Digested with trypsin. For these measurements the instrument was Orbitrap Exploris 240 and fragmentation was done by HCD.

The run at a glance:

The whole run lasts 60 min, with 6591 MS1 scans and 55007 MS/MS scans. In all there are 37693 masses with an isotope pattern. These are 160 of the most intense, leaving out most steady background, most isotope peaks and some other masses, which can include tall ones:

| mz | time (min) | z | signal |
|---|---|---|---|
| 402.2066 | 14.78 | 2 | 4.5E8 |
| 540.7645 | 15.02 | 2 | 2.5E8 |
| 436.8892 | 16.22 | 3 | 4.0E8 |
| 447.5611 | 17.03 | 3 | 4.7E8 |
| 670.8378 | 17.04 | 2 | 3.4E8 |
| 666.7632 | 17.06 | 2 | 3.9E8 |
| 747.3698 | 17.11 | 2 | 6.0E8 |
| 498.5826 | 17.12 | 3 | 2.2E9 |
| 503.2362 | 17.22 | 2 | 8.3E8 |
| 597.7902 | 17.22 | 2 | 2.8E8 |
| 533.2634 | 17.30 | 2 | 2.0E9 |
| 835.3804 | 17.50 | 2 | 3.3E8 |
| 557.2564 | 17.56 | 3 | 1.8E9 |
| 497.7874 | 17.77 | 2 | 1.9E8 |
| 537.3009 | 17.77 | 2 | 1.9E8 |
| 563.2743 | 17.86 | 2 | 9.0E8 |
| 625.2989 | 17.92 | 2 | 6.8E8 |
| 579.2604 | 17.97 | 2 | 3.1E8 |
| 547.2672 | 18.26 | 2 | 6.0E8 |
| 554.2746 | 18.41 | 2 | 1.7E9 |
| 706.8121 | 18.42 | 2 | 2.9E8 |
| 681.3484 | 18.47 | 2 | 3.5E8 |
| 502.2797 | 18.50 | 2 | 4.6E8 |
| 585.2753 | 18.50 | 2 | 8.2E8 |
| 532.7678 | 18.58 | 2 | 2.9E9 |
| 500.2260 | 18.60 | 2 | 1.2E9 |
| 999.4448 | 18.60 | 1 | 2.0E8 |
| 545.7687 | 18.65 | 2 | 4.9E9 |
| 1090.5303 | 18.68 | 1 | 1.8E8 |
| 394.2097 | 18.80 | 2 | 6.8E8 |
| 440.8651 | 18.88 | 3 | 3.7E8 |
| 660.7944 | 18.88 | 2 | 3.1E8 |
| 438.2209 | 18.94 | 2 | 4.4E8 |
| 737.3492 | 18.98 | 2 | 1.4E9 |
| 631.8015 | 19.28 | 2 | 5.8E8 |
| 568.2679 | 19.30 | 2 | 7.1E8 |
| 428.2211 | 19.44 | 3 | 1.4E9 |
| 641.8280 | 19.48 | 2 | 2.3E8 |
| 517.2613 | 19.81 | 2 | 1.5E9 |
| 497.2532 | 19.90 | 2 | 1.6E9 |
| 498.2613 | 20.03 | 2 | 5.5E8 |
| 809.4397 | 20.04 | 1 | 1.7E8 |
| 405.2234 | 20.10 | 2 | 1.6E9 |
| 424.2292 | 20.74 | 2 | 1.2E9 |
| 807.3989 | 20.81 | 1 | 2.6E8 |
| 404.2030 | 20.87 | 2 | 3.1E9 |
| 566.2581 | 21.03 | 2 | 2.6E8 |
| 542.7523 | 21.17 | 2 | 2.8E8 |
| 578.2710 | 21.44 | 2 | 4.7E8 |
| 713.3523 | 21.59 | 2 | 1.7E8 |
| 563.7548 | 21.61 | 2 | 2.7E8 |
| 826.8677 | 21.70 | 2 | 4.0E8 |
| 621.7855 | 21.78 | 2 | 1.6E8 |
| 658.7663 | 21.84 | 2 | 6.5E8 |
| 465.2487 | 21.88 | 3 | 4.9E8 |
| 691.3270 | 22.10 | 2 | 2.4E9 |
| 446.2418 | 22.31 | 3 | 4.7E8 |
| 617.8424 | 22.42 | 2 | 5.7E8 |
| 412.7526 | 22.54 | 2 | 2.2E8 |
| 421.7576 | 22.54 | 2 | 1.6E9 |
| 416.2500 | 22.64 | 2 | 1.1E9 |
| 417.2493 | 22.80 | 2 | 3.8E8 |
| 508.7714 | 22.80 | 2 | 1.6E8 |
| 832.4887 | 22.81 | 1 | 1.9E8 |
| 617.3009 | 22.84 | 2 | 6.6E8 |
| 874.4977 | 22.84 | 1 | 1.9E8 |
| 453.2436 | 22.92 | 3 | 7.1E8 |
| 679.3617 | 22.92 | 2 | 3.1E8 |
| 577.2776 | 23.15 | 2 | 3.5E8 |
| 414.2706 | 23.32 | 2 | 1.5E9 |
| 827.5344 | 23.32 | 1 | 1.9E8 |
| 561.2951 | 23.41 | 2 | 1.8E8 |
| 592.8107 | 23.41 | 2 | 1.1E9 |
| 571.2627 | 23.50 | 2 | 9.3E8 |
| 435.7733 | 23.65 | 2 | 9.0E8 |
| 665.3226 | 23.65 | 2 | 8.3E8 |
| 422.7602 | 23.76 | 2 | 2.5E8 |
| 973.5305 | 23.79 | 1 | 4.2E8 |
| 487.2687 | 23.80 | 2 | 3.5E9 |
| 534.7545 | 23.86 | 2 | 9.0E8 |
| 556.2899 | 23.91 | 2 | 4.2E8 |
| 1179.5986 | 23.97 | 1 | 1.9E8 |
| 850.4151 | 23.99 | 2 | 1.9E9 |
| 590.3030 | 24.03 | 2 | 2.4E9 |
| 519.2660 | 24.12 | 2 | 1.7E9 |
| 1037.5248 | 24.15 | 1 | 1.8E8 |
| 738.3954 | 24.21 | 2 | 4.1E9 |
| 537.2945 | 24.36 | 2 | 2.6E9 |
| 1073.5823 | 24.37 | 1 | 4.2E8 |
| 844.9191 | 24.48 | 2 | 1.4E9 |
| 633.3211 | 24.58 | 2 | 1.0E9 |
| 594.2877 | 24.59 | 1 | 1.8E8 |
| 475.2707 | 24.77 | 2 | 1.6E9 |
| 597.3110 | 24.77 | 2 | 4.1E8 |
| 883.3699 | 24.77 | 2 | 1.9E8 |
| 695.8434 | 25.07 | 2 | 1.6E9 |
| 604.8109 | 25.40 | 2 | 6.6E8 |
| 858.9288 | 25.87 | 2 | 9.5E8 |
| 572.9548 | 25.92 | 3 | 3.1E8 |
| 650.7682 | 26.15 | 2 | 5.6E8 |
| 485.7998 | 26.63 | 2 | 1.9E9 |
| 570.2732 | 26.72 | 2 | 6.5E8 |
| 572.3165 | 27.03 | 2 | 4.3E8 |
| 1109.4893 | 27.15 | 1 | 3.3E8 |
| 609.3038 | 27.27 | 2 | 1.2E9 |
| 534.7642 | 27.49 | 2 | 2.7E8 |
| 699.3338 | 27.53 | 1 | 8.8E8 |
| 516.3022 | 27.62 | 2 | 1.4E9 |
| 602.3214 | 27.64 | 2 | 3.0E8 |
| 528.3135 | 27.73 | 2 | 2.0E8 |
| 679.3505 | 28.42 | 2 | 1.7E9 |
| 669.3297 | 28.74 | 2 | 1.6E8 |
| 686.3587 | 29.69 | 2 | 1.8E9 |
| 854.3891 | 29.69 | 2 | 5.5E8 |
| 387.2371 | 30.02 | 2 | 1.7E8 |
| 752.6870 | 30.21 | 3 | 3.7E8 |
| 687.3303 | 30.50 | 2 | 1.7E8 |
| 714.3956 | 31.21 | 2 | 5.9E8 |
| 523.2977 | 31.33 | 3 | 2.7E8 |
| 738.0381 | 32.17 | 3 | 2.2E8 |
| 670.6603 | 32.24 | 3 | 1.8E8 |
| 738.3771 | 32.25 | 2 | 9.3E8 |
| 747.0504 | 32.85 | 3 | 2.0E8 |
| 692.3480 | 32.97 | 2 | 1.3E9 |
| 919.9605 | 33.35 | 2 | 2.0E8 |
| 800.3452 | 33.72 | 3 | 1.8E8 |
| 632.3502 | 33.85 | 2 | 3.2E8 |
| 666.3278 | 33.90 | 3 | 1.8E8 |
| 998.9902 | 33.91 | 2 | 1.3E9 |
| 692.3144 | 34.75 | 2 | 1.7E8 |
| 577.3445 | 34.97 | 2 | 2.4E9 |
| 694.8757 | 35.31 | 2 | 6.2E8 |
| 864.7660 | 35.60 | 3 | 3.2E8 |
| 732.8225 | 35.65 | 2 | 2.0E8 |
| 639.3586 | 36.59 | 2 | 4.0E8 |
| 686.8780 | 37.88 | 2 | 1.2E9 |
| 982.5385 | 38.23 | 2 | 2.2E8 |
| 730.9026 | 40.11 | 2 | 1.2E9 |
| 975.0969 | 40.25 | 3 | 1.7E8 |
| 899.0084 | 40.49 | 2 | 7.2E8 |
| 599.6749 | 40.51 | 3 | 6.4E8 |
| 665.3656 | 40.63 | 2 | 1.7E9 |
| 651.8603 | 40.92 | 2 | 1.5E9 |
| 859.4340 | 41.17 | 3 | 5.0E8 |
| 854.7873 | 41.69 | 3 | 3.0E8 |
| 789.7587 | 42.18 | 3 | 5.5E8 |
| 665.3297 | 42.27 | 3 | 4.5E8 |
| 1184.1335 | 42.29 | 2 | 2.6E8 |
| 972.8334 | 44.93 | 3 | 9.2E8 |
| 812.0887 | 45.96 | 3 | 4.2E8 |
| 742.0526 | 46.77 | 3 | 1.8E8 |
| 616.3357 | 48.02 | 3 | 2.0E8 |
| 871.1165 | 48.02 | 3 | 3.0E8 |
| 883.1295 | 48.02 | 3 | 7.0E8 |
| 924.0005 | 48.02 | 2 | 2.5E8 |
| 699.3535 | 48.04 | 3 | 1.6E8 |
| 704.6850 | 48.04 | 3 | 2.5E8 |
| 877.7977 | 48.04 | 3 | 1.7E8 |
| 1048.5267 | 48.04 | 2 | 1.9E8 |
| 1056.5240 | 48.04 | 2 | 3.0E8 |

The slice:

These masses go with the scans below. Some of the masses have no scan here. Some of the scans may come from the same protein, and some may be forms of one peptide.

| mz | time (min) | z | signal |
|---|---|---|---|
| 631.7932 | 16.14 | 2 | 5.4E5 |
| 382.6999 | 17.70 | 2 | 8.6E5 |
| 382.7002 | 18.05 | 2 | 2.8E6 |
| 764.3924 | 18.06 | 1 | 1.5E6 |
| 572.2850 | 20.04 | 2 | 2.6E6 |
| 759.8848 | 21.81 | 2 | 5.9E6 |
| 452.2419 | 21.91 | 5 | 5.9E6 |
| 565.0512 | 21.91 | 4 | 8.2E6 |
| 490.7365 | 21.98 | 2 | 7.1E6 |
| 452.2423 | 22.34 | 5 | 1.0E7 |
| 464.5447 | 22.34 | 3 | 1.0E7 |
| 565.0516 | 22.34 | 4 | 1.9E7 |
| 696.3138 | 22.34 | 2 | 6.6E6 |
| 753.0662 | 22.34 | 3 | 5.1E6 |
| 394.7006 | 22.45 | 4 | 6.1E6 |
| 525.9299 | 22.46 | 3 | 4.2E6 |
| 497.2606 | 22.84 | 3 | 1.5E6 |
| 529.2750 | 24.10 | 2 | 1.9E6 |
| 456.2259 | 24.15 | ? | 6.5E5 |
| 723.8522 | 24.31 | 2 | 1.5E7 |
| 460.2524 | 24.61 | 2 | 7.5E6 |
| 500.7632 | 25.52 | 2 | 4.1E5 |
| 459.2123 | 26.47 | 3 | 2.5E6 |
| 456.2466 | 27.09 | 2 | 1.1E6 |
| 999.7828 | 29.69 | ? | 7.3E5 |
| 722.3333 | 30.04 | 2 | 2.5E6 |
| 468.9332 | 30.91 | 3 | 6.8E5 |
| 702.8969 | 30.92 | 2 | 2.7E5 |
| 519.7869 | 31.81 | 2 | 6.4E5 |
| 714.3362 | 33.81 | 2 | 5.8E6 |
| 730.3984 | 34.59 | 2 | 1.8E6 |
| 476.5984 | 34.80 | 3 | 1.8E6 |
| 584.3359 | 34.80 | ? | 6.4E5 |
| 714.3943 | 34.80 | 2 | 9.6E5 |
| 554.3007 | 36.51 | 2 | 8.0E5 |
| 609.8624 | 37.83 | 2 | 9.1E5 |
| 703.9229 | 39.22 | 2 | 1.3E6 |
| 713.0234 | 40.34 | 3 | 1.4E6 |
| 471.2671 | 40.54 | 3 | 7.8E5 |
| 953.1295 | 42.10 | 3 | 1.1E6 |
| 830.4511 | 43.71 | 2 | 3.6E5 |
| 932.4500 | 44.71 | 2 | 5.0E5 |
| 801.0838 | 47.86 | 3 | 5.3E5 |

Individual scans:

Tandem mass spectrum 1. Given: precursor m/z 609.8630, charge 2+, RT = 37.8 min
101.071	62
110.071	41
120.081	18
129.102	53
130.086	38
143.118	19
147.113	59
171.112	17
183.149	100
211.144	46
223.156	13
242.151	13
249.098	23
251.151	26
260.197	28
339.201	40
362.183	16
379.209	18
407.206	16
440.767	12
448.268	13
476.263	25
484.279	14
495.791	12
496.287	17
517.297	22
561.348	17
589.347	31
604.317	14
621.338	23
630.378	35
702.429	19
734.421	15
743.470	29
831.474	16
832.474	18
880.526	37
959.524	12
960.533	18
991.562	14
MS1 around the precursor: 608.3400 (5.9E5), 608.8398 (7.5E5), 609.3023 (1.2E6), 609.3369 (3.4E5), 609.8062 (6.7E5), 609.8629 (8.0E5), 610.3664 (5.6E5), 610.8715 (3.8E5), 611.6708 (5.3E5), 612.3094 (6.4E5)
Labelled peaks: 147.11 y1 +K, 260.20 y2 +I, 517.30 y4 +EQ, 630.38 y5 +L, 743.47 y6 +L, 880.53 y7 +H, 440.77 y7++, 211.14 b2 +PL, 339.20 b3 +Q, 476.26 b4 +H, 589.35 b5 +L, 702.43 b6 +L, 831.47 b7 +E, 959.52 b8 +Q, 129.10 y1-H2O, 130.09 y1-NH3, 991.56 y8-NH3, 495.79 y8-H2O++, 496.29 y8-NH3++, 183.15 a2, 448.27 a4, 561.35 a5, 223.16 int(HL-CO), 242.15 int(LQ), 251.15 int(HL), 379.21 int(LQH), 484.28 int(LLEQ), 101.07 immonium Q, 110.07 immonium H
Top candidate: PLQHLLEQIK, probability 99%

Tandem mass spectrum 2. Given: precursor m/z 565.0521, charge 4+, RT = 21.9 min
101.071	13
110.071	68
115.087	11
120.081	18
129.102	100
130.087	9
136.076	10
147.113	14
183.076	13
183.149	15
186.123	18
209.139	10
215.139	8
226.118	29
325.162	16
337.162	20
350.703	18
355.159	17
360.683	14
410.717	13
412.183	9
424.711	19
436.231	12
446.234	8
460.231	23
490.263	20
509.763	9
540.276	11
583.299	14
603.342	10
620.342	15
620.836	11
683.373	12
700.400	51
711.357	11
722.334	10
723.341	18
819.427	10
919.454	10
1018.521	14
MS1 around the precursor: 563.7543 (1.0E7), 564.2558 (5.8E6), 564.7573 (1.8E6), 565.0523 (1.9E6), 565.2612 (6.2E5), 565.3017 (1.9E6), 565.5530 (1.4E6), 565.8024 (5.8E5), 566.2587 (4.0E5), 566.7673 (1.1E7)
Labelled peaks: 147.11 y1 +K, 490.26 y4 +TNQ, 603.34 y5 +I, 700.40 y6 +P, 350.70 y6++, 620.34 y11++, 337.16 b3 +AQH, 436.23 b4 +V, 583.30 b5 +F, 711.36 b6 +Q, 424.71 b7++ +H, 919.45 b8 +A, 460.23 b8++, 1018.52 b9 +V, 509.76 b9++, 129.10 y1-H2O, 130.09 y1-NH3, 683.37 y6-NH3, 183.08 b2-NH3, 186.12 int(GK), 215.14 int(IT), 226.12 int(PQ), 355.16 int(PQE), 412.18 int(PQEG), 540.28 int(PQEGK), 101.07 immonium Q, 110.07 immonium H, 120.08 immonium F
Top candidate: AQHVFQHAVPQEGKPITNQK, probability 99%

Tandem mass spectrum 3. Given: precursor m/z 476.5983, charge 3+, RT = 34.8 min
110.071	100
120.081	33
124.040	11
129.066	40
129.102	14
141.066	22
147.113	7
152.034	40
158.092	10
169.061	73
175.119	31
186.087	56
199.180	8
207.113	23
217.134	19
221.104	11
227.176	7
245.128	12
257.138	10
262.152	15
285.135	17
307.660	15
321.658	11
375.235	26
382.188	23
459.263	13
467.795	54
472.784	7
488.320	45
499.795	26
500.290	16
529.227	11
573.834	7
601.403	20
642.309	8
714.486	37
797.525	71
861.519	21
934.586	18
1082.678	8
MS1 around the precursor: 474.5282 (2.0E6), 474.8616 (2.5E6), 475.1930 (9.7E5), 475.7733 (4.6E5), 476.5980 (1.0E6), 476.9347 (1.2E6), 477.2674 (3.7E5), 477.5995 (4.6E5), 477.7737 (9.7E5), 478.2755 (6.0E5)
Labelled peaks: 175.12 y1 +R, 262.15 y2 +S, 375.24 y3 +L, 488.32 y4 +L, 601.40 y5 +L, 714.49 y6 +L, 861.52 y7 +M[+15.9949], 499.80 y8++ +H, 186.09 b2 +GQ, 797.53 y7-CH4SO, 934.59 y8-CH4SO, 467.80 y8-CH4SO++, 169.06 b2-NH3, 158.09 a2, 199.18 int(LL-CO), 217.13 int(PF-CO), 227.18 int(LL), 245.13 int(PF), 257.14 int(FH-CO), 285.14 int(FH), 382.19 int(PFH), 642.31 int(PFHM[+15.9949]L), 110.07 immonium H, 120.08 immonium F
Top candidate: GQPFHM[+15.9949]LLLLSR, probability 99%

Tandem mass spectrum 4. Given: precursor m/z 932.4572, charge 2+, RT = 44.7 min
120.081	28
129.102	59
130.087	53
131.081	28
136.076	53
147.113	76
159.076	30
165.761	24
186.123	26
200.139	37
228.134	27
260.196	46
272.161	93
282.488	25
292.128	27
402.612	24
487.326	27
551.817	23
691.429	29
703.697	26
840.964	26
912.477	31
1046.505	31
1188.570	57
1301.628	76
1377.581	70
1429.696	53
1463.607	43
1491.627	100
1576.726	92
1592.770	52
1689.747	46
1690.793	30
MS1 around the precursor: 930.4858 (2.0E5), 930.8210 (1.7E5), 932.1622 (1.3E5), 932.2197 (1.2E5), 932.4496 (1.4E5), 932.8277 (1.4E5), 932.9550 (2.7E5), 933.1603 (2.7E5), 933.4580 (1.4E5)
Labelled peaks: 147.11 y1 +K, 260.20 y2 +L, 487.33 y4 +NL, 1301.63 y10, 1429.70 y11 +Q, 1592.77 y12 +Y, 159.08 b2 +SA, 272.16 b3 +I, 1377.58 b11, 1491.63 b12 +N, 129.10 y1-H2O, 130.09 y1-NH3, 131.08 a2, 200.14 int(NL-CO), 228.13 int(NL), 292.13 int(YQ), 136.08 immonium Y
Top candidate: SAIYQLEEEYENLLK + a sodium ion in place of a proton (+21.982 Da) (site open), probability 90%

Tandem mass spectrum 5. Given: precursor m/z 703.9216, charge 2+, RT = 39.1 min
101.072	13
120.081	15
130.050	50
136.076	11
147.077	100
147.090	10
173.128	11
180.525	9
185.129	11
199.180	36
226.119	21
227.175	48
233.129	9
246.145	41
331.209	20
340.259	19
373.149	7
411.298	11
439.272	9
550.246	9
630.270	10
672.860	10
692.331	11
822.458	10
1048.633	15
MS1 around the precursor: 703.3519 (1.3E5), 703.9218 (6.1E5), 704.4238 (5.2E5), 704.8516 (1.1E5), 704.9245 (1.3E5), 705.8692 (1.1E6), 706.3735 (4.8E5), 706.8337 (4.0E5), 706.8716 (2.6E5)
Labelled peaks: 147.08 y1 +Q, 246.15 y2 +V, 227.18 b2 +LI, 340.26 b3 +I, 130.05 y1-NH3, 199.18 a2, 185.13 int(LA), 226.12 int(PQ), 411.30 int(IILA), 101.07 immonium Q
Top candidate: LIILANGGPQALVQ, probability 90%

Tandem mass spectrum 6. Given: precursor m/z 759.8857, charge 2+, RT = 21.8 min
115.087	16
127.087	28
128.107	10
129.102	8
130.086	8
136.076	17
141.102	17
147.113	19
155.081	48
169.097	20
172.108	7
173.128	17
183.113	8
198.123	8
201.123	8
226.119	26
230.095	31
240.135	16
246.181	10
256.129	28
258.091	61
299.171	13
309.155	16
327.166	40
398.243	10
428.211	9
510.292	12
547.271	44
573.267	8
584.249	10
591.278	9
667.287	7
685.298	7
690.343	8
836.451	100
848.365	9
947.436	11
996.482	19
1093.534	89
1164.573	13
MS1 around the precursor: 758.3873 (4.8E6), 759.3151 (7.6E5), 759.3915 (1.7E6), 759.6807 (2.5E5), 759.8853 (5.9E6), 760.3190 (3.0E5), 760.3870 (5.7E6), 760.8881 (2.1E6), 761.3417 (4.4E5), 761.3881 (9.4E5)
Labelled peaks: 147.11 y1 +K, 246.18 y2 +V, 510.29 y4 +TY, 836.45 y7 +PTQ, 996.48 y8 +C[+57.0215], 1093.53 y9 +P, 547.27 y9++, 1164.57 y10 +A, 201.12 b2 +VT, 129.10 y1-H2O, 130.09 y1-NH3, 183.11 b2-H2O, 240.14 b3-H2O, 173.13 a2, 127.09 int(GP-CO), 141.10 int(PA-CO), 155.08 int(GP), 169.10 int(PA), 226.12 int(GPA), 230.10 int(PC[+57.0215]-CO), 256.13 int(TGP), 258.09 int(PC[+57.0215]), 309.16 int(PTQ-H2O), 327.17 int(PTQ), 428.21 int(PTQT), 584.25 int(PC[+57.0215]PTQ), 591.28 int(PTQTY), 685.30 int(PC[+57.0215]PTQT), 690.34 int(PTQTYV), 136.08 immonium Y
Top candidate: VTGPAPC[+57.0215]PTQTYVK, probability 99%

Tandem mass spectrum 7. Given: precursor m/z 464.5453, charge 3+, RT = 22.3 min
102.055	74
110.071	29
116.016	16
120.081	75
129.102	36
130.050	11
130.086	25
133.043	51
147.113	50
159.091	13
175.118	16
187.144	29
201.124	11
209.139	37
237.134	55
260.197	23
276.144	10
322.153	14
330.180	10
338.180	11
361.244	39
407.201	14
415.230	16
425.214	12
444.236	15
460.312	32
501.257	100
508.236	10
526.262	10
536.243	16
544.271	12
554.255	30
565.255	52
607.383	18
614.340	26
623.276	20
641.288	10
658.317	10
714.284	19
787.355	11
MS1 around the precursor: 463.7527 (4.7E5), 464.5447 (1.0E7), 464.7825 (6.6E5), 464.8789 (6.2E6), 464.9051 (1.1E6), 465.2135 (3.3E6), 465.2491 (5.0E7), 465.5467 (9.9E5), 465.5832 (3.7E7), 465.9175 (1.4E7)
Labelled peaks: 175.12 y1 +R, 322.15 y2 +M[+15.9949], 508.24 y3 +W, 565.26 y4 +G, 237.13 b2 +HV, 338.18 b3 +T, 425.21 b4 +S, 554.26 b5 +E, 714.28 b6 +C[+57.0215], 444.24 y3-CH4SO, 501.26 y4-CH4SO, 614.34 y5-CH4SO, 407.20 b4-H2O, 536.24 b5-H2O, 209.14 a2, 526.26 a5, 102.06 immonium E, 110.07 immonium H, 133.04 immonium C(cam), 159.09 immonium W
Top candidate: HVTSEC[+57.0215]LGWM[+15.9949]R, probability 99%

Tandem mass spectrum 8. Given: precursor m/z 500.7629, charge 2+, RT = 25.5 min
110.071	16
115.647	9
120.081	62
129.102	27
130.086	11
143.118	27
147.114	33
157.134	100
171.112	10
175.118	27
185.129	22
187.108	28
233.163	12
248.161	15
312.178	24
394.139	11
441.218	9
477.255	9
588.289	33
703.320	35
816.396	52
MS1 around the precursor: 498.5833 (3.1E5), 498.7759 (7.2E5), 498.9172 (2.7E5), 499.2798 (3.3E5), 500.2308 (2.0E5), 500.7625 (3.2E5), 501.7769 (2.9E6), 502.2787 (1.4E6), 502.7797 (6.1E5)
Labelled peaks: 175.12 y1 +R, 312.18 y2 +H, 441.22 y3 +E, 588.29 y4 +F, 703.32 y5 +D, 816.40 y6 +L, 185.13 b2 +AI, 157.13 a2, 110.07 immonium H, 120.08 immonium F
Top candidate: AILDFEHR, probability 99%

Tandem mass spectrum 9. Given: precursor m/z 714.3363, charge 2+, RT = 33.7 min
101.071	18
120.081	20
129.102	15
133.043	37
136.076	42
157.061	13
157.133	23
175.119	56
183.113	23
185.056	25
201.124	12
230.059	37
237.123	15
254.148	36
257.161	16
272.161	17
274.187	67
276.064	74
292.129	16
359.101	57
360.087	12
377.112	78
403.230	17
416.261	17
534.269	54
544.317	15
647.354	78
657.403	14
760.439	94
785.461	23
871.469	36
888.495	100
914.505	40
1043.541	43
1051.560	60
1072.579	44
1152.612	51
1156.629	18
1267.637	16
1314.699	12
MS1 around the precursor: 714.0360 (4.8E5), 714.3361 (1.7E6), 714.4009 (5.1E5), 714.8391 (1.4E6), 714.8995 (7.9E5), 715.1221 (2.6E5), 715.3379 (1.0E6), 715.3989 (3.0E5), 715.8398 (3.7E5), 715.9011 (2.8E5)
Labelled peaks: 175.12 y1 +R, 274.19 y2 +V, 403.23 y3 +E, 534.27 y4 +M, 647.35 y5 +I, 760.44 y6 +L, 888.50 y7 +Q, 1051.56 y8 +Y, 1152.61 y9 +T, 1267.64 y10 +D, 276.06 b2 +C[+57.0215]D, 377.11 b3 +T, 257.16 y2-NH3, 871.47 y7-NH3, 359.10 b3-H2O, 133.04 a1, 292.13 int(YQ), 101.07 immonium Q, 136.08 immonium Y
Top candidate: C[+57.0215]DTYQLIMEVR, probability 99%

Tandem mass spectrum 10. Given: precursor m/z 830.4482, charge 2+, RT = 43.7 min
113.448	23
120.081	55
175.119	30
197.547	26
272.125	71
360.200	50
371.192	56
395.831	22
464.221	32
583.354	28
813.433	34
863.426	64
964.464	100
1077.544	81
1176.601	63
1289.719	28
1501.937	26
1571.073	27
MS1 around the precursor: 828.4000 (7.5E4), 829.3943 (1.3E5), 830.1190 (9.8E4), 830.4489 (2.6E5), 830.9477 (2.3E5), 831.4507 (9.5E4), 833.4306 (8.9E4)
Labelled peaks: 464.22 y5, 863.43 y8 +GWR, 964.46 y9 +T, 1077.54 y10 +L, 1176.60 y11 +V, 1289.72 y12 +I, 272.13 b3 +GDV, 371.19 b4 +V, 583.35 b6 +IV, 120.08 immonium F
Top candidate: GDVVIVLTGWRPGSGF, probability 90%

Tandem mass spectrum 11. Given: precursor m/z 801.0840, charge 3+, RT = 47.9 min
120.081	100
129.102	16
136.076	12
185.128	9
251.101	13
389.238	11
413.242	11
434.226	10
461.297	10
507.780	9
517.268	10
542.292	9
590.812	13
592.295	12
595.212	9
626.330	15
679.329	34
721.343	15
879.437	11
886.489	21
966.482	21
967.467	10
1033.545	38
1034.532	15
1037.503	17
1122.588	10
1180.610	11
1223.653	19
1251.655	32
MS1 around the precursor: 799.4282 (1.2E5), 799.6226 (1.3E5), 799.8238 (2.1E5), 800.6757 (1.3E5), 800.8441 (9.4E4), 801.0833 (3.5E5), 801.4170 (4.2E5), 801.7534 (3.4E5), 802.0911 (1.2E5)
Labelled peaks: 434.23 y4, 592.30 y6 +SA, 679.33 y7 +S, 879.44 y9 +SL, 966.48 y10 +S, 1037.50 y11 +A, 886.49 b7, 1033.55 b8 +F, 517.27 b8++, 1180.61 b9 +F, 590.81 b9++, 1251.66 b10 +A, 626.33 b10++, 129.10 y1-H2O, 1223.65 a10, 185.13 int(AL), 120.08 immonium F, 136.08 immonium Y
Top candidate: NYIRPEIFFALASSLSSASAEK, probability 90%

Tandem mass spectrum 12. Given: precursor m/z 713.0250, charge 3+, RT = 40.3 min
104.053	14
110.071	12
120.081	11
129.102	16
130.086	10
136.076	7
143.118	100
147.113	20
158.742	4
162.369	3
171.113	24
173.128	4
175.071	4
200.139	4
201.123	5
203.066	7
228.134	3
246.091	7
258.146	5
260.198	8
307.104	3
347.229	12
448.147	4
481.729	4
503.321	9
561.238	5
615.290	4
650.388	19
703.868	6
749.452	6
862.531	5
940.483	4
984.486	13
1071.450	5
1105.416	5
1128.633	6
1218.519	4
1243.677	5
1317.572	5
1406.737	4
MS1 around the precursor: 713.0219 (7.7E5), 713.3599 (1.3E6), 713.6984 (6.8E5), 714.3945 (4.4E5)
Labelled peaks: 147.11 y1 +K, 260.20 y2 +L, 347.23 y3 +S, 503.32 y5 +GV, 650.39 y6 +F, 749.45 y7 +V, 862.53 y8 +L, 1128.63 y10 +HE, 1243.68 y11 +D, 1406.74 y12 +Y, 703.87 y12++, 940.48 y16++, 171.11 b2 +GL, 258.15 b3 +S, 129.10 y1-H2O, 130.09 y1-NH3, 143.12 a2, 173.13 int(LS-CO), 175.07 int(SD-CO), 200.14 int(NL-CO), 201.12 int(LS), 203.07 int(SD), 228.13 int(NL), 246.09 int(MN), 448.15 int(SDMN), 104.05 immonium M, 110.07 immonium H, 120.08 immonium F, 136.08 immonium Y
Top candidate: GLSDMNLYDHELVFGVSLK, probability 99%

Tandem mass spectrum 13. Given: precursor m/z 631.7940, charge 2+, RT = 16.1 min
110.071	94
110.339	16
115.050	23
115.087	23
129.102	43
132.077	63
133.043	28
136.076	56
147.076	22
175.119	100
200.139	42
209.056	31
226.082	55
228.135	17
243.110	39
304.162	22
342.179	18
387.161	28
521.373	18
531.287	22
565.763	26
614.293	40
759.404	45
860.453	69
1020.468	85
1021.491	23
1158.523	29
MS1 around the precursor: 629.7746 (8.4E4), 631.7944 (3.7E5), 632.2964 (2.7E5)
Labelled peaks: 175.12 y1 +R, 304.16 y2 +E, 531.29 y4 +VQ, 759.40 y6 +Q[+0.9840]V, 860.45 y7 +T, 1020.47 y8 +C[+57.0215], 243.11 b2 +NQ, 565.76 y9-H2O++, 226.08 b2-NH3, 200.14 int(VQ-CO), 228.14 int(VQ), 133.04 immonium C(cam)
Top candidate: NQC[+57.0215]TQ[+0.9840]VVQER, probability 95%

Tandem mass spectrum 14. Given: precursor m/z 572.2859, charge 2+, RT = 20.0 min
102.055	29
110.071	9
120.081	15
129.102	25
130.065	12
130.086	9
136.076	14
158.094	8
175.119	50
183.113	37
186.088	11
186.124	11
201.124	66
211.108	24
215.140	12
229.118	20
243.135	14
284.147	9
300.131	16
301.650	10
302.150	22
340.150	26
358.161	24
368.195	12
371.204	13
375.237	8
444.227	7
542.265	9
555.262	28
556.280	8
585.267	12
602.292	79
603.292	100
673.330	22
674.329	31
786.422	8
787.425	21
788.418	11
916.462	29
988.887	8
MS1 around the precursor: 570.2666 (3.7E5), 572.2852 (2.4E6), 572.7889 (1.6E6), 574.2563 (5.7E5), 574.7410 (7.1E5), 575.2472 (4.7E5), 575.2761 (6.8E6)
Labelled peaks: 175.12 y1 +R, 602.29 y6, 301.65 y6++, 673.33 y7 +A, 786.42 y8 +L, 229.12 b2 +EV, 358.16 b3 +E, 158.09 y1-NH3, 585.27 y6-NH3, 211.11 b2-H2O, 340.15 b3-H2O, 102.06 a1, 201.12 a2, 215.14 int(EL-CO), 243.14 int(EL)
Top candidate: EVELAPGASDR, probability 99%

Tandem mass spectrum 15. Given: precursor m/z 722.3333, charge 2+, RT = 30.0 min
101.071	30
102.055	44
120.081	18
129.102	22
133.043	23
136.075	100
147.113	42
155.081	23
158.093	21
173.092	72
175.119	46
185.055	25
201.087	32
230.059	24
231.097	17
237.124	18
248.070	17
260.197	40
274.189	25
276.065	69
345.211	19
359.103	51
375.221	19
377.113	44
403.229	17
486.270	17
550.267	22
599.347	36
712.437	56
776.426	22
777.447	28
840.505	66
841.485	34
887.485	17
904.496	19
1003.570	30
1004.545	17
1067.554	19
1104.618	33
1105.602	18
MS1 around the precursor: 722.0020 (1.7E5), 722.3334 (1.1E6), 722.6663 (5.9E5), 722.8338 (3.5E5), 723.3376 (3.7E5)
Against scan 9, the neutral mass is about 15.99 Da heavier. The peaks in common include scan 9's b2, b3, y1, y2 and y3. Shifted by that mass: that scan's y4 to 550.27, y6 to 776.43, y7 to 904.50, y8 to 1067.55.
Labelled peaks: 175.12 y1 +R, 274.19 y2 +V, 403.23 y3 +E, 550.27 y4 +M[+15.9949], 776.43 y6 +LI, 904.50 y7 +Q, 1067.55 y8 +Y, 276.07 b2 +C[+57.0215]D, 377.11 b3 +T, 158.09 y1-NH3, 486.27 y4-CH4SO, 712.44 y6-CH4SO, 359.10 b3-H2O, 133.04 a1, 248.07 a2, 101.07 immonium Q, 102.06 immonium E, 136.08 immonium Y
Top candidate: C[+57.0215]DTYQLIM[+15.9949]EVR, probability 99%

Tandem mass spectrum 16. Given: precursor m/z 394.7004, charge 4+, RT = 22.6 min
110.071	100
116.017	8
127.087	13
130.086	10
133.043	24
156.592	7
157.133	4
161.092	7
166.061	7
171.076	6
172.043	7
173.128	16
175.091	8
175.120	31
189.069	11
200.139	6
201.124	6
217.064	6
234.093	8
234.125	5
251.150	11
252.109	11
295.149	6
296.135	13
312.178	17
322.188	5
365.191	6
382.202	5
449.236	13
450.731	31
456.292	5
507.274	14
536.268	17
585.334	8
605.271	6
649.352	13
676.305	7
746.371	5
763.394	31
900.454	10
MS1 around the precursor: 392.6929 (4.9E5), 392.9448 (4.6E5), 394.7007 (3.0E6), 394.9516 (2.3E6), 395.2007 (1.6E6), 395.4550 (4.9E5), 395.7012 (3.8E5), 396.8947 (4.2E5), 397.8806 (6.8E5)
Labelled peaks: 175.12 y1 +R, 312.18 y2 +H, 156.59 y2++, 449.24 y3 +H, 536.27 y4 +S, 649.35 y5 +L, 763.39 y6 +N, 382.20 y6++, 900.45 y7 +H, 450.73 y7++, 507.27 y8++ +L, 295.15 y2-NH3, 746.37 y6-NH3, 133.04 a1, 234.09 a2, 173.13 int(SI-CO), 201.12 int(SI), 251.15 int(LH), 252.11 int(HN), 365.19 int(LHN), 110.07 immonium H
Top candidate: C[+57.0215]TTSILHNLSHHR, probability 99%

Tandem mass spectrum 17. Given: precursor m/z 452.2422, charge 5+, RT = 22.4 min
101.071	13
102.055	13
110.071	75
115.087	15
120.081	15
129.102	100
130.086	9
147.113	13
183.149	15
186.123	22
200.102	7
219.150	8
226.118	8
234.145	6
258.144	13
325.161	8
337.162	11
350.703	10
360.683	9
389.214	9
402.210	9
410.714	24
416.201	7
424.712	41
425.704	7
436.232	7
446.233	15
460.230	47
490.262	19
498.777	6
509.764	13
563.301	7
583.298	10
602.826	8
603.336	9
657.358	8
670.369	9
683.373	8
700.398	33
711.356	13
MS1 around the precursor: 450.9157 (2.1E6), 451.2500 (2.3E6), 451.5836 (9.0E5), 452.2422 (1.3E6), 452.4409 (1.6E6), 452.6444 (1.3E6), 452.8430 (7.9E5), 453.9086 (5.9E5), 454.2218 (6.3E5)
The same neutral mass as scan 2, in a different charge state. Shared peaks include scan 2's b6, b7++, b8++, b9++, y1, y4, y6 and y6++.
Labelled peaks: 147.11 y1 +K, 389.21 y3 +NQ, 490.26 y4 +T, 700.40 y6 +PI, 350.70 y6++, 200.10 b2 +AQ, 337.16 b3 +H, 436.23 b4 +V, 583.30 b5 +F, 711.36 b6 +Q, 424.71 b7++ +H, 460.23 b8++ +A, 509.76 b9++ +V, 129.10 y1-H2O, 130.09 y1-NH3, 258.14 y2-NH3, 683.37 y6-NH3, 498.78 y9-H2O++, 563.30 y10-NH3++, 416.20 b7-NH3++, 186.12 int(GK), 226.12 int(PQ), 101.07 immonium Q, 102.06 immonium E, 110.07 immonium H, 120.08 immonium F
Top candidate: AQHVFQHAVPQEGKPITNQK, probability 99%

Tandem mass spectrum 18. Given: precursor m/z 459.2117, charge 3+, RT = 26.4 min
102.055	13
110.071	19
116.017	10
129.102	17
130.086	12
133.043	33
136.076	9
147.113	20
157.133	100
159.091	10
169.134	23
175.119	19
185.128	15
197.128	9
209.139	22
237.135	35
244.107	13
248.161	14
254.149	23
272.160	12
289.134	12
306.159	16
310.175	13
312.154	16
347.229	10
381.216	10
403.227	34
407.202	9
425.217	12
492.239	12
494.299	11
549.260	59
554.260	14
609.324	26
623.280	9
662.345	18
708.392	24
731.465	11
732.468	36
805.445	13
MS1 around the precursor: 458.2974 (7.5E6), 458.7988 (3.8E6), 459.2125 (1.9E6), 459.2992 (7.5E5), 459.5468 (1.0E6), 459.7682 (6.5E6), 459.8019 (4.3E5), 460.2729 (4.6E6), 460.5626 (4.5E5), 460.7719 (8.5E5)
Relative to scan 7, the neutral mass is about 16.00 Da lighter. Shared peaks include that scan's b2, b4, b5 and y1. Moved by the same mass: scan 7's y2 to 306.16, y3 to 492.24, y4 to 549.26.
Labelled peaks: 175.12 y1 +R, 306.16 y2 +M, 492.24 y3 +W, 549.26 y4 +G, 662.35 y5 +L, 237.14 b2 +HV, 425.22 b4 +TS, 554.26 b5 +E, 289.13 y2-NH3, 407.20 b4-H2O, 209.14 a2, 102.06 immonium E, 110.07 immonium H, 133.04 immonium C(cam), 159.09 immonium W
Top candidate: HVTSEC[+57.0215]LGWMR, probability 99%
Probably mixed in: LPVDIAYK, 2+, precursor 459.77. Ions: 147.11 y1, 310.18 y2, 381.22 y3, 494.30 y4, 609.32 y5, 708.39 y6, 805.45 y7

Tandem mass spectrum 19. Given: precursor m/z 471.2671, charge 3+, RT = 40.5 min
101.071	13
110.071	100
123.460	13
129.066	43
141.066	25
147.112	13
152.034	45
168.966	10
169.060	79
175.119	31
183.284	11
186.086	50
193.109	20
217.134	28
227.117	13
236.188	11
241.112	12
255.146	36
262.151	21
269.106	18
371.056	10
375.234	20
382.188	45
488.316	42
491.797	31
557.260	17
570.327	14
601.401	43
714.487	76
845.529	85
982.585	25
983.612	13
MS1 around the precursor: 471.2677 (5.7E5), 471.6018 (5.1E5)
Compared with scan 3, this peptide measures about 15.99 Da lighter. The peaks in common include scan 3's b2, y1, y2, y3, y4, y5 and y6. Moved by the same mass, divided by the ion's charge: scan 3's y7 to 845.53, y8++ to 491.80.
Labelled peaks: 175.12 y1 +R, 262.15 y2 +S, 375.23 y3 +L, 488.32 y4 +L, 601.40 y5 +L, 714.49 y6 +L, 845.53 y7 +M, 982.59 y8 +H, 491.80 y8++, 186.09 b2 +GQ, 169.06 b2-NH3, 255.15 a3, 241.11 int(HM-CO), 269.11 int(HM), 382.19 int(PFH), 101.07 immonium Q, 110.07 immonium H
Top candidate: GQPFHMLLLLSR, probability 99%

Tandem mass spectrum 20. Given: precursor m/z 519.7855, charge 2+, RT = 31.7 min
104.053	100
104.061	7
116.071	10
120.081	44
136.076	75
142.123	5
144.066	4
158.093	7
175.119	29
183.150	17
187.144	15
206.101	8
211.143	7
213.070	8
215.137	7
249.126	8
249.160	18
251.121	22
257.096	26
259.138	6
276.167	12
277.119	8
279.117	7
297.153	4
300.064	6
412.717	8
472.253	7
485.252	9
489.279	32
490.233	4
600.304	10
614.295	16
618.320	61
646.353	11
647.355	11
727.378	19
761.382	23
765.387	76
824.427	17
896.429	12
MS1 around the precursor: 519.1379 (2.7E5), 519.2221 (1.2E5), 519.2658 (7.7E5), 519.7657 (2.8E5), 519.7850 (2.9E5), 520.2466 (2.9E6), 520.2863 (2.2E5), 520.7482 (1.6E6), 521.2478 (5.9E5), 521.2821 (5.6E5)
Labelled peaks: 175.12 y1 +R, 485.25 y3 +FY, 614.30 y4 +E, 727.38 y5 +L, 824.43 y6 +P, 412.72 y6++, 215.14 b2 +IT, 158.09 y1-NH3, 187.14 a2, 120.08 immonium F, 136.08 immonium Y
Top candidate: ITPLEFYR, probability 99%

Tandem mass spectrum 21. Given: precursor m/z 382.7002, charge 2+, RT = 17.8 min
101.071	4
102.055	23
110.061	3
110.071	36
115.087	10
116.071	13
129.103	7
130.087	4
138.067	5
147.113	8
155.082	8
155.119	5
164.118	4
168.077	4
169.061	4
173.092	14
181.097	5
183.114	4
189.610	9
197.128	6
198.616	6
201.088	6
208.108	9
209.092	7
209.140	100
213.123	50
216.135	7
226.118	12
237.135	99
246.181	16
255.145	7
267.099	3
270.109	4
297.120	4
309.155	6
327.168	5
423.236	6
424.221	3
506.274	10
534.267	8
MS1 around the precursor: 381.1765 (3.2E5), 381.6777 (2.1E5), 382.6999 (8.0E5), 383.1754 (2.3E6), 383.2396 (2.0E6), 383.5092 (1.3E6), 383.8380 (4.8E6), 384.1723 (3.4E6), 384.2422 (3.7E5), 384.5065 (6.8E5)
Labelled peaks: 116.07 y1 +P, 213.12 y2 +P, 226.12 b2 +QP, 327.17 b3 +T, 424.22 b4 +P, 208.11 b2-H2O, 209.09 b2-NH3, 309.16 b3-H2O, 534.27 b5-H2O, 101.07 a1
Top candidate: QPTPQPP, probability 98%

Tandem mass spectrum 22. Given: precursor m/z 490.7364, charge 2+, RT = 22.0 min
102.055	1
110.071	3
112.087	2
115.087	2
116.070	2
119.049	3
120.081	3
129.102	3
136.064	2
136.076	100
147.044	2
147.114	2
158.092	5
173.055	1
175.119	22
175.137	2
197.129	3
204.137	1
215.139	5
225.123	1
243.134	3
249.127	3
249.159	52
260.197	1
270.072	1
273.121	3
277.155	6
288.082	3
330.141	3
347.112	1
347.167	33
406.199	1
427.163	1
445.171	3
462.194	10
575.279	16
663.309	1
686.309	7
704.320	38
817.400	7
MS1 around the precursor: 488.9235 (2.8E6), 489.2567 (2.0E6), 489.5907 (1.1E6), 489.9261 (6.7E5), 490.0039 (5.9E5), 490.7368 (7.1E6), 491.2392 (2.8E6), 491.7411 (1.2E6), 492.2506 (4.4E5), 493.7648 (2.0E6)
Labelled peaks: 175.12 y1 +R, 347.17 y3 +GD, 462.19 y4 +D, 575.28 y5 +L, 704.32 y6 +E, 817.40 y7 +I, 277.16 b2 +YI, 406.20 b3 +E, 158.09 y1-NH3, 273.12 y2-NH3, 330.14 y3-NH3, 445.17 y4-NH3, 686.31 y6-H2O, 249.16 a2, 173.06 int(DG), 215.14 int(IE-CO), 225.12 int(IE-H2O), 243.13 int(IE), 288.08 int(DGD), 102.06 immonium E, 112.09 immonium R-NH3, 136.08 immonium Y
Top candidate: YIELDGDR, probability 99%

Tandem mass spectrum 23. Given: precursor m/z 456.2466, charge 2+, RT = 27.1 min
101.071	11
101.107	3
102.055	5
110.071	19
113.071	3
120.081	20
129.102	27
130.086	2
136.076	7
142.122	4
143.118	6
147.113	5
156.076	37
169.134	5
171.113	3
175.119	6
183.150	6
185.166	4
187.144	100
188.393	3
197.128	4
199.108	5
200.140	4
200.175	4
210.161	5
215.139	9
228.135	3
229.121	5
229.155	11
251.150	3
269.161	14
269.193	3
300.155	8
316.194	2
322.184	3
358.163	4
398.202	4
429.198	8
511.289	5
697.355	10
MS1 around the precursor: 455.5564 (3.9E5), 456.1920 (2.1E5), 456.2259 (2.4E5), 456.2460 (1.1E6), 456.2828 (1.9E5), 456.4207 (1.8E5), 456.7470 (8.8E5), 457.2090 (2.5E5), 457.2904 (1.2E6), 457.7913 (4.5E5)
Labelled peaks: 156.08 y1 +H, 269.16 y2 +L, 398.20 y3 +E, 511.29 y4 +L, 697.36 y6 +AD, 215.14 b2 +TI, 251.15 y2-H2O, 197.13 b2-H2O, 187.14 a2, 229.12 int(DL), 300.16 int(IAD), 358.16 int(DLE), 429.20 int(ADLE), 102.06 immonium E, 110.07 immonium H
Top candidate: TIADLELH, probability 99%

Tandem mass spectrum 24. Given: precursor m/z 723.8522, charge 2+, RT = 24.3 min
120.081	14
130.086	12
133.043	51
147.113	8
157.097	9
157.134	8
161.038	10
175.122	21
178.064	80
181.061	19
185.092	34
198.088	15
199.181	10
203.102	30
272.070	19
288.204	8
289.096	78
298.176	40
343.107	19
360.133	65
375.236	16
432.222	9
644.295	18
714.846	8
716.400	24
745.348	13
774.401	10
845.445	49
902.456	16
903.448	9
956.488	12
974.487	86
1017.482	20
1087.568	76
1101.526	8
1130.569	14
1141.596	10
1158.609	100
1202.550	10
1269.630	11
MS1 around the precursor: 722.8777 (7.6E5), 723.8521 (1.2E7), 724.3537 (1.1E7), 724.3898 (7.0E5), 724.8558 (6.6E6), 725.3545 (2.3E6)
Labelled peaks: 175.12 y1 +R, 288.20 y2 +L, 375.24 y3 +S, 716.40 y6 +NNL, 845.45 y7 +E, 974.49 y8 +E, 1087.57 y9 +L, 1158.61 y10 +A, 289.10 b2 +C[+57.0215]Q, 360.13 b3 +A, 956.49 y8-H2O, 1141.60 y10-NH3, 1269.63 y11-NH3, 272.07 b2-NH3, 343.11 b3-NH3, 133.04 a1, 714.85 p-H2O++
Top candidate: C[+57.0215]QALEENNLSLR, probability 99%

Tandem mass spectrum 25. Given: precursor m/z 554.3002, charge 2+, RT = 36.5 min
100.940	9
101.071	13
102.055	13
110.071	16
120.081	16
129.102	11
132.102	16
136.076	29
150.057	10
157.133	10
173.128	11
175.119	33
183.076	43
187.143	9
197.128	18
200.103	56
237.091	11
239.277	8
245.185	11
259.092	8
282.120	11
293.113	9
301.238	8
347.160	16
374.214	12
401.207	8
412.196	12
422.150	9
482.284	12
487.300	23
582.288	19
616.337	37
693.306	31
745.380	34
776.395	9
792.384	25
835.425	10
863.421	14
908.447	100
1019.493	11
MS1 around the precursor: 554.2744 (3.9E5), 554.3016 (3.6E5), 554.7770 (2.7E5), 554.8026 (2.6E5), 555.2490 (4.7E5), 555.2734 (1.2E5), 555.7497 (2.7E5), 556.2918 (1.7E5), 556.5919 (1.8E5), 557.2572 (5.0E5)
Labelled peaks: 132.10 y1 +L, 245.19 y2 +L, 282.12 b3 +GSH, 693.31 b6 +PWQ, 347.16 b6++, 792.38 b7 +V, 863.42 b8 +A, 835.43 a8, 101.07 immonium Q, 110.07 immonium H
Top candidate: GSHPWQVALL, probability 99%

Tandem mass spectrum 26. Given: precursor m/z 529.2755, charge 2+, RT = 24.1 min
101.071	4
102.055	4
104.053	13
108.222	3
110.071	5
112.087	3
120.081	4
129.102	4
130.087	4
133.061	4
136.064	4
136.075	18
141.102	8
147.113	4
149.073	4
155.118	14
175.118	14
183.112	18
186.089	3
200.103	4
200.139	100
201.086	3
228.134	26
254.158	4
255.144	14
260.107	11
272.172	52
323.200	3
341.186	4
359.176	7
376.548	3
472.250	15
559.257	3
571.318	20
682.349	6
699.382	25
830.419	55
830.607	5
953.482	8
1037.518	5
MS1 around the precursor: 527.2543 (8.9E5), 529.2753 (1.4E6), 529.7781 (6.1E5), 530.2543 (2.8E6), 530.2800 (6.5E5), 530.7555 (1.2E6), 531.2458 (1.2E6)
Labelled peaks: 175.12 y1 +R, 272.17 y2 +P, 472.25 y4 +AE, 571.32 y5 +V, 699.38 y6 +Q, 830.42 y7 +M, 228.13 b2 +NI, 359.18 b3 +M, 255.14 y2-NH3, 682.35 y6-NH3, 341.19 y6-H2O++, 200.14 a2, 201.09 int(AE), 260.11 int(MQ), 101.07 immonium Q, 102.06 immonium E, 104.05 immonium M, 112.09 immonium R-NH3
Top candidate: NIMQVAEPR, probability 99%

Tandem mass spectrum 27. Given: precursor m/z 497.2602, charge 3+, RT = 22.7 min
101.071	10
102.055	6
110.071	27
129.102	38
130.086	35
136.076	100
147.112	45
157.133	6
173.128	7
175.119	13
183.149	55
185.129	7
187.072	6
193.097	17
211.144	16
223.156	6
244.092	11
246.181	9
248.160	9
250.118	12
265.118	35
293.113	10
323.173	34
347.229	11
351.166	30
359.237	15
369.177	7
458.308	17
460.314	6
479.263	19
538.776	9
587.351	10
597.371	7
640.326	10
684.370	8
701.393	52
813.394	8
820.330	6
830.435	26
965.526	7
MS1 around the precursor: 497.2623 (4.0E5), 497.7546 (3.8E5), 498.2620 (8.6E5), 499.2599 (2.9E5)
Labelled peaks: 147.11 y1 +K, 246.18 y2 +V, 347.23 y3 +T, 460.31 y4 +I, 597.37 y5 +H, 965.53 y9, 640.33 y12++ +ADQ, 211.14 b2 +PL, 129.10 y1-H2O, 130.09 y1-NH3, 538.78 y10-NH3++, 183.15 a2, 101.07 immonium Q, 110.07 immonium H
Top candidate: PLADQGSSHHITVK, probability 99%

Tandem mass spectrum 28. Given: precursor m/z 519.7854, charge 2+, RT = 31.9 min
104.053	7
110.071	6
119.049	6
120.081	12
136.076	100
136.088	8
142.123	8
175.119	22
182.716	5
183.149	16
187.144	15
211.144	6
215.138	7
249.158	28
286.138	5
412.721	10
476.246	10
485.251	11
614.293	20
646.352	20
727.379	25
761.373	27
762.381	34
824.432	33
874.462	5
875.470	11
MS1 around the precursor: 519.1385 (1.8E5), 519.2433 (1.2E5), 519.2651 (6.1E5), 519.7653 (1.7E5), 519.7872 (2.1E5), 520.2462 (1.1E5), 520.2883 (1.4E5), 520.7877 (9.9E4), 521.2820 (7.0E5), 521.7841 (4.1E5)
The same precursor as scan 20 and at about the same time. The peaks in common include that scan's b2, y1, y3, y4, y5, y6 and y6++.
Labelled peaks: 175.12 y1 +R, 485.25 y3 +FY, 614.29 y4 +E, 727.38 y5 +L, 824.43 y6 +P, 412.72 y6++, 215.14 b2 +IT, 187.14 a2, 183.15 int(PL-CO), 211.14 int(PL), 120.08 immonium F, 136.08 immonium Y
Top candidate: ITPLEFYR, probability 99%

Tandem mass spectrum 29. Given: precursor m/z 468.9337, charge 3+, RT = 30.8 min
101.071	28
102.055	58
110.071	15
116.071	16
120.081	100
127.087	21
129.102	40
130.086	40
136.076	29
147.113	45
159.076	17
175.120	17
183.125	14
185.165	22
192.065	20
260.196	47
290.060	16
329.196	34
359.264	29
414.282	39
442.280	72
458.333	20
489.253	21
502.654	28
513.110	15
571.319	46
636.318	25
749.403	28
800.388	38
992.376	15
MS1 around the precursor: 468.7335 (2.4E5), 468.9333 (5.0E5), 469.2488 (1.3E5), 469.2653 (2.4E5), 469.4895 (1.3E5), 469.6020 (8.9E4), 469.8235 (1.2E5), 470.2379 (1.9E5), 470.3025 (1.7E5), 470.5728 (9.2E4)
Labelled peaks: 147.11 y1 +K, 260.20 y2 +L, 359.26 y3 +V, 458.33 y4 +V, 329.20 b3 +RAT, 442.28 b4 +L, 571.32 b5 +E, 800.39 b7 +ND, 129.10 y1-H2O, 130.09 y1-NH3, 414.28 a4, 102.06 immonium E, 120.08 immonium F
Top candidate: RATLENDFVVLK, probability 99%

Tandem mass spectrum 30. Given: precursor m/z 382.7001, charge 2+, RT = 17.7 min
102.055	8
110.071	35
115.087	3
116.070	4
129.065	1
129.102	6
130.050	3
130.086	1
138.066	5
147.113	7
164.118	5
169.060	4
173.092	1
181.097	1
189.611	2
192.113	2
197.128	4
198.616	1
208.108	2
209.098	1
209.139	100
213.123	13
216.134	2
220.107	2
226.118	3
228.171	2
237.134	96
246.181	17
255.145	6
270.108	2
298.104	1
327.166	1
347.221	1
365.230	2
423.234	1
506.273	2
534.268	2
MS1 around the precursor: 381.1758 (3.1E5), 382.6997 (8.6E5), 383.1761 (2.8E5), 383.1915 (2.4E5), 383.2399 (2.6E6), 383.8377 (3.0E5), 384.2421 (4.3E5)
Labelled peaks: 116.07 y1 +P, 213.12 y2 +P, 226.12 b2 +QP, 327.17 b3 +T, 208.11 b2-H2O, 534.27 b5-H2O
Top candidate: QPTPQPP, probability 30%

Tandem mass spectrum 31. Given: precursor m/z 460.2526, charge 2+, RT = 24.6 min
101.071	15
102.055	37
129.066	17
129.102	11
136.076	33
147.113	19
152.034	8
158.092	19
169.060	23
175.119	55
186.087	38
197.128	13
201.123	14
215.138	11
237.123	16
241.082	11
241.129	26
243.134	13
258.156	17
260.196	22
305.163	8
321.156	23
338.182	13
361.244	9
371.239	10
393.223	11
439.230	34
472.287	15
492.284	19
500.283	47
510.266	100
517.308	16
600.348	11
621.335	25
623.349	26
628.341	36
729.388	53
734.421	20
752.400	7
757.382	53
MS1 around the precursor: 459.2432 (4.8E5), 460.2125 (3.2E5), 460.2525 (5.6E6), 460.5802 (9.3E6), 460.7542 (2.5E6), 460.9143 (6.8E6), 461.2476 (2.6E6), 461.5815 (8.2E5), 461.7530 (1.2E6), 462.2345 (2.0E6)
Labelled peaks: 175.12 y1 +R, 393.22 y3 +AF, 621.34 y5 +EV, 734.42 y6 +I, 186.09 b2 +GQ, 305.16 y2-NH3, 169.06 b2-NH3, 158.09 a2, 101.07 immonium Q, 102.06 immonium E
Top candidate: GQIEVAFR, probability 90%
Probably mixed in: TRLEQEIATYR, 3+, precursor 460.58. Ions: 258.16 b2, 338.18 y2, 371.24 b3, 439.23 y3, 500.28 b4, 510.27 y4, 623.35 y5, 628.34 b5, 757.38 b6

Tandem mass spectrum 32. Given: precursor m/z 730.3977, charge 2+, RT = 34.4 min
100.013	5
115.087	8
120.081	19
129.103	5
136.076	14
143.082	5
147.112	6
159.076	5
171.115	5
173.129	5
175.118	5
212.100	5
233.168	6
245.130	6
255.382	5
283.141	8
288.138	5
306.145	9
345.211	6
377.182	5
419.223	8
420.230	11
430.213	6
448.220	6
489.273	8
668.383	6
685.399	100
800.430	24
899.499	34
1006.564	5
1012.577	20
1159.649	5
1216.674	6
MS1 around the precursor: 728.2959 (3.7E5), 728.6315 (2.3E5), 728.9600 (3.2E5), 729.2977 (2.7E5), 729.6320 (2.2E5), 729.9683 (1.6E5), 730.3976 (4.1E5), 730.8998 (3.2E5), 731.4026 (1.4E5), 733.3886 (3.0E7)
Labelled peaks: 175.12 y1 +R, 489.27 y4 +SNL, 685.40 y6 +PV, 800.43 y7 +D, 899.50 y8 +V, 1012.58 y9 +I, 1159.65 y10 +F, 1216.67 y11 +G, 143.08 b2 +AA, 448.22 b5 +TGF, 668.38 y6-NH3, 283.14 b4-H2O, 430.21 b5-H2O, 115.09 a2, 159.08 int(TG), 306.15 int(TGF), 377.18 int(ATGF), 120.08 immonium F
Top candidate: AATGFIVDPVSNLR, probability 99%

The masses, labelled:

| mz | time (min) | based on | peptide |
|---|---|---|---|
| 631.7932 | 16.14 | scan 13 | NQC[+57.0215]TQ[+0.9840]VVQER |
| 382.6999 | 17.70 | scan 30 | QPTPQPP (only a guess) |
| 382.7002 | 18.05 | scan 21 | QPTPQPP |
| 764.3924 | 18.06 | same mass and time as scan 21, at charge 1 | QPTPQPP |
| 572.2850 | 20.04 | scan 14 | EVELAPGASDR |
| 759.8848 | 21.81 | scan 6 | VTGPAPC[+57.0215]PTQTYVK |
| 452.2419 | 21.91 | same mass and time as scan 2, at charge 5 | AQHVFQHAVPQEGKPITNQK |
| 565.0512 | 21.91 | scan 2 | AQHVFQHAVPQEGKPITNQK |
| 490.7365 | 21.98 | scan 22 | YIELDGDR |
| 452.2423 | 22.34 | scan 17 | AQHVFQHAVPQEGKPITNQK |
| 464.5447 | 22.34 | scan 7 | HVTSEC[+57.0215]LGWM[+15.9949]R |
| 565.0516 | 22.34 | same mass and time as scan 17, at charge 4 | AQHVFQHAVPQEGKPITNQK |
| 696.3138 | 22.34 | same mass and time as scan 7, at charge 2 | HVTSEC[+57.0215]LGWM[+15.9949]R |
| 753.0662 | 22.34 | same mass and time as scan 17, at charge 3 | AQHVFQHAVPQEGKPITNQK |
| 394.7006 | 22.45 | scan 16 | C[+57.0215]TTSILHNLSHHR |
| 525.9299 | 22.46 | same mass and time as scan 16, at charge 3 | C[+57.0215]TTSILHNLSHHR |
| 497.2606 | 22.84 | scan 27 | PLADQGSSHHITVK |
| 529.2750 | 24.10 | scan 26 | NIMQVAEPR |
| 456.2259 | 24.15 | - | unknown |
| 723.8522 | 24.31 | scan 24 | C[+57.0215]QALEENNLSLR |
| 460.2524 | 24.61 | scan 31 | GQIEVAFR |
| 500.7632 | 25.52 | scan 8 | AILDFEHR |
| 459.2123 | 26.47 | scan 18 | HVTSEC[+57.0215]LGWMR |
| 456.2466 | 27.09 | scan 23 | TIADLELH |
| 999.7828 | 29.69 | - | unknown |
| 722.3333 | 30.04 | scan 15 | C[+57.0215]DTYQLIM[+15.9949]EVR |
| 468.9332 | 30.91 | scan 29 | RATLENDFVVLK |
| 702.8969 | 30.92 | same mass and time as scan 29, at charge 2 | RATLENDFVVLK |
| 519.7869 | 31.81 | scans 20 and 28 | ITPLEFYR |
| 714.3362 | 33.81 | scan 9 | C[+57.0215]DTYQLIMEVR |
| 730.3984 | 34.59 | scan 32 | AATGFIVDPVSNLR |
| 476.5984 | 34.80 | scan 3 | GQPFHM[+15.9949]LLLLSR |
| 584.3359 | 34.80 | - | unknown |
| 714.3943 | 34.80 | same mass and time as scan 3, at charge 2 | GQPFHM[+15.9949]LLLLSR |
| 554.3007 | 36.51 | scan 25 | GSHPWQVALL |
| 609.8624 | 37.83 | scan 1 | PLQHLLEQIK |
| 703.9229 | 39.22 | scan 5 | LIILANGGPQALVQ |
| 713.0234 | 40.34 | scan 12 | GLSDMNLYDHELVFGVSLK |
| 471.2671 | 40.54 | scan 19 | GQPFHMLLLLSR |
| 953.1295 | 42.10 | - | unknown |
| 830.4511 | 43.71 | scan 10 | GDVVIVLTGWRPGSGF |
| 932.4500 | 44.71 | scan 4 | SAIYQLEEEYENLLK plus a sodium ion in place of a proton (+21.982 Da), site not determined |
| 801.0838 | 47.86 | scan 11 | NYIRPEIFFALASSLSSASAEK |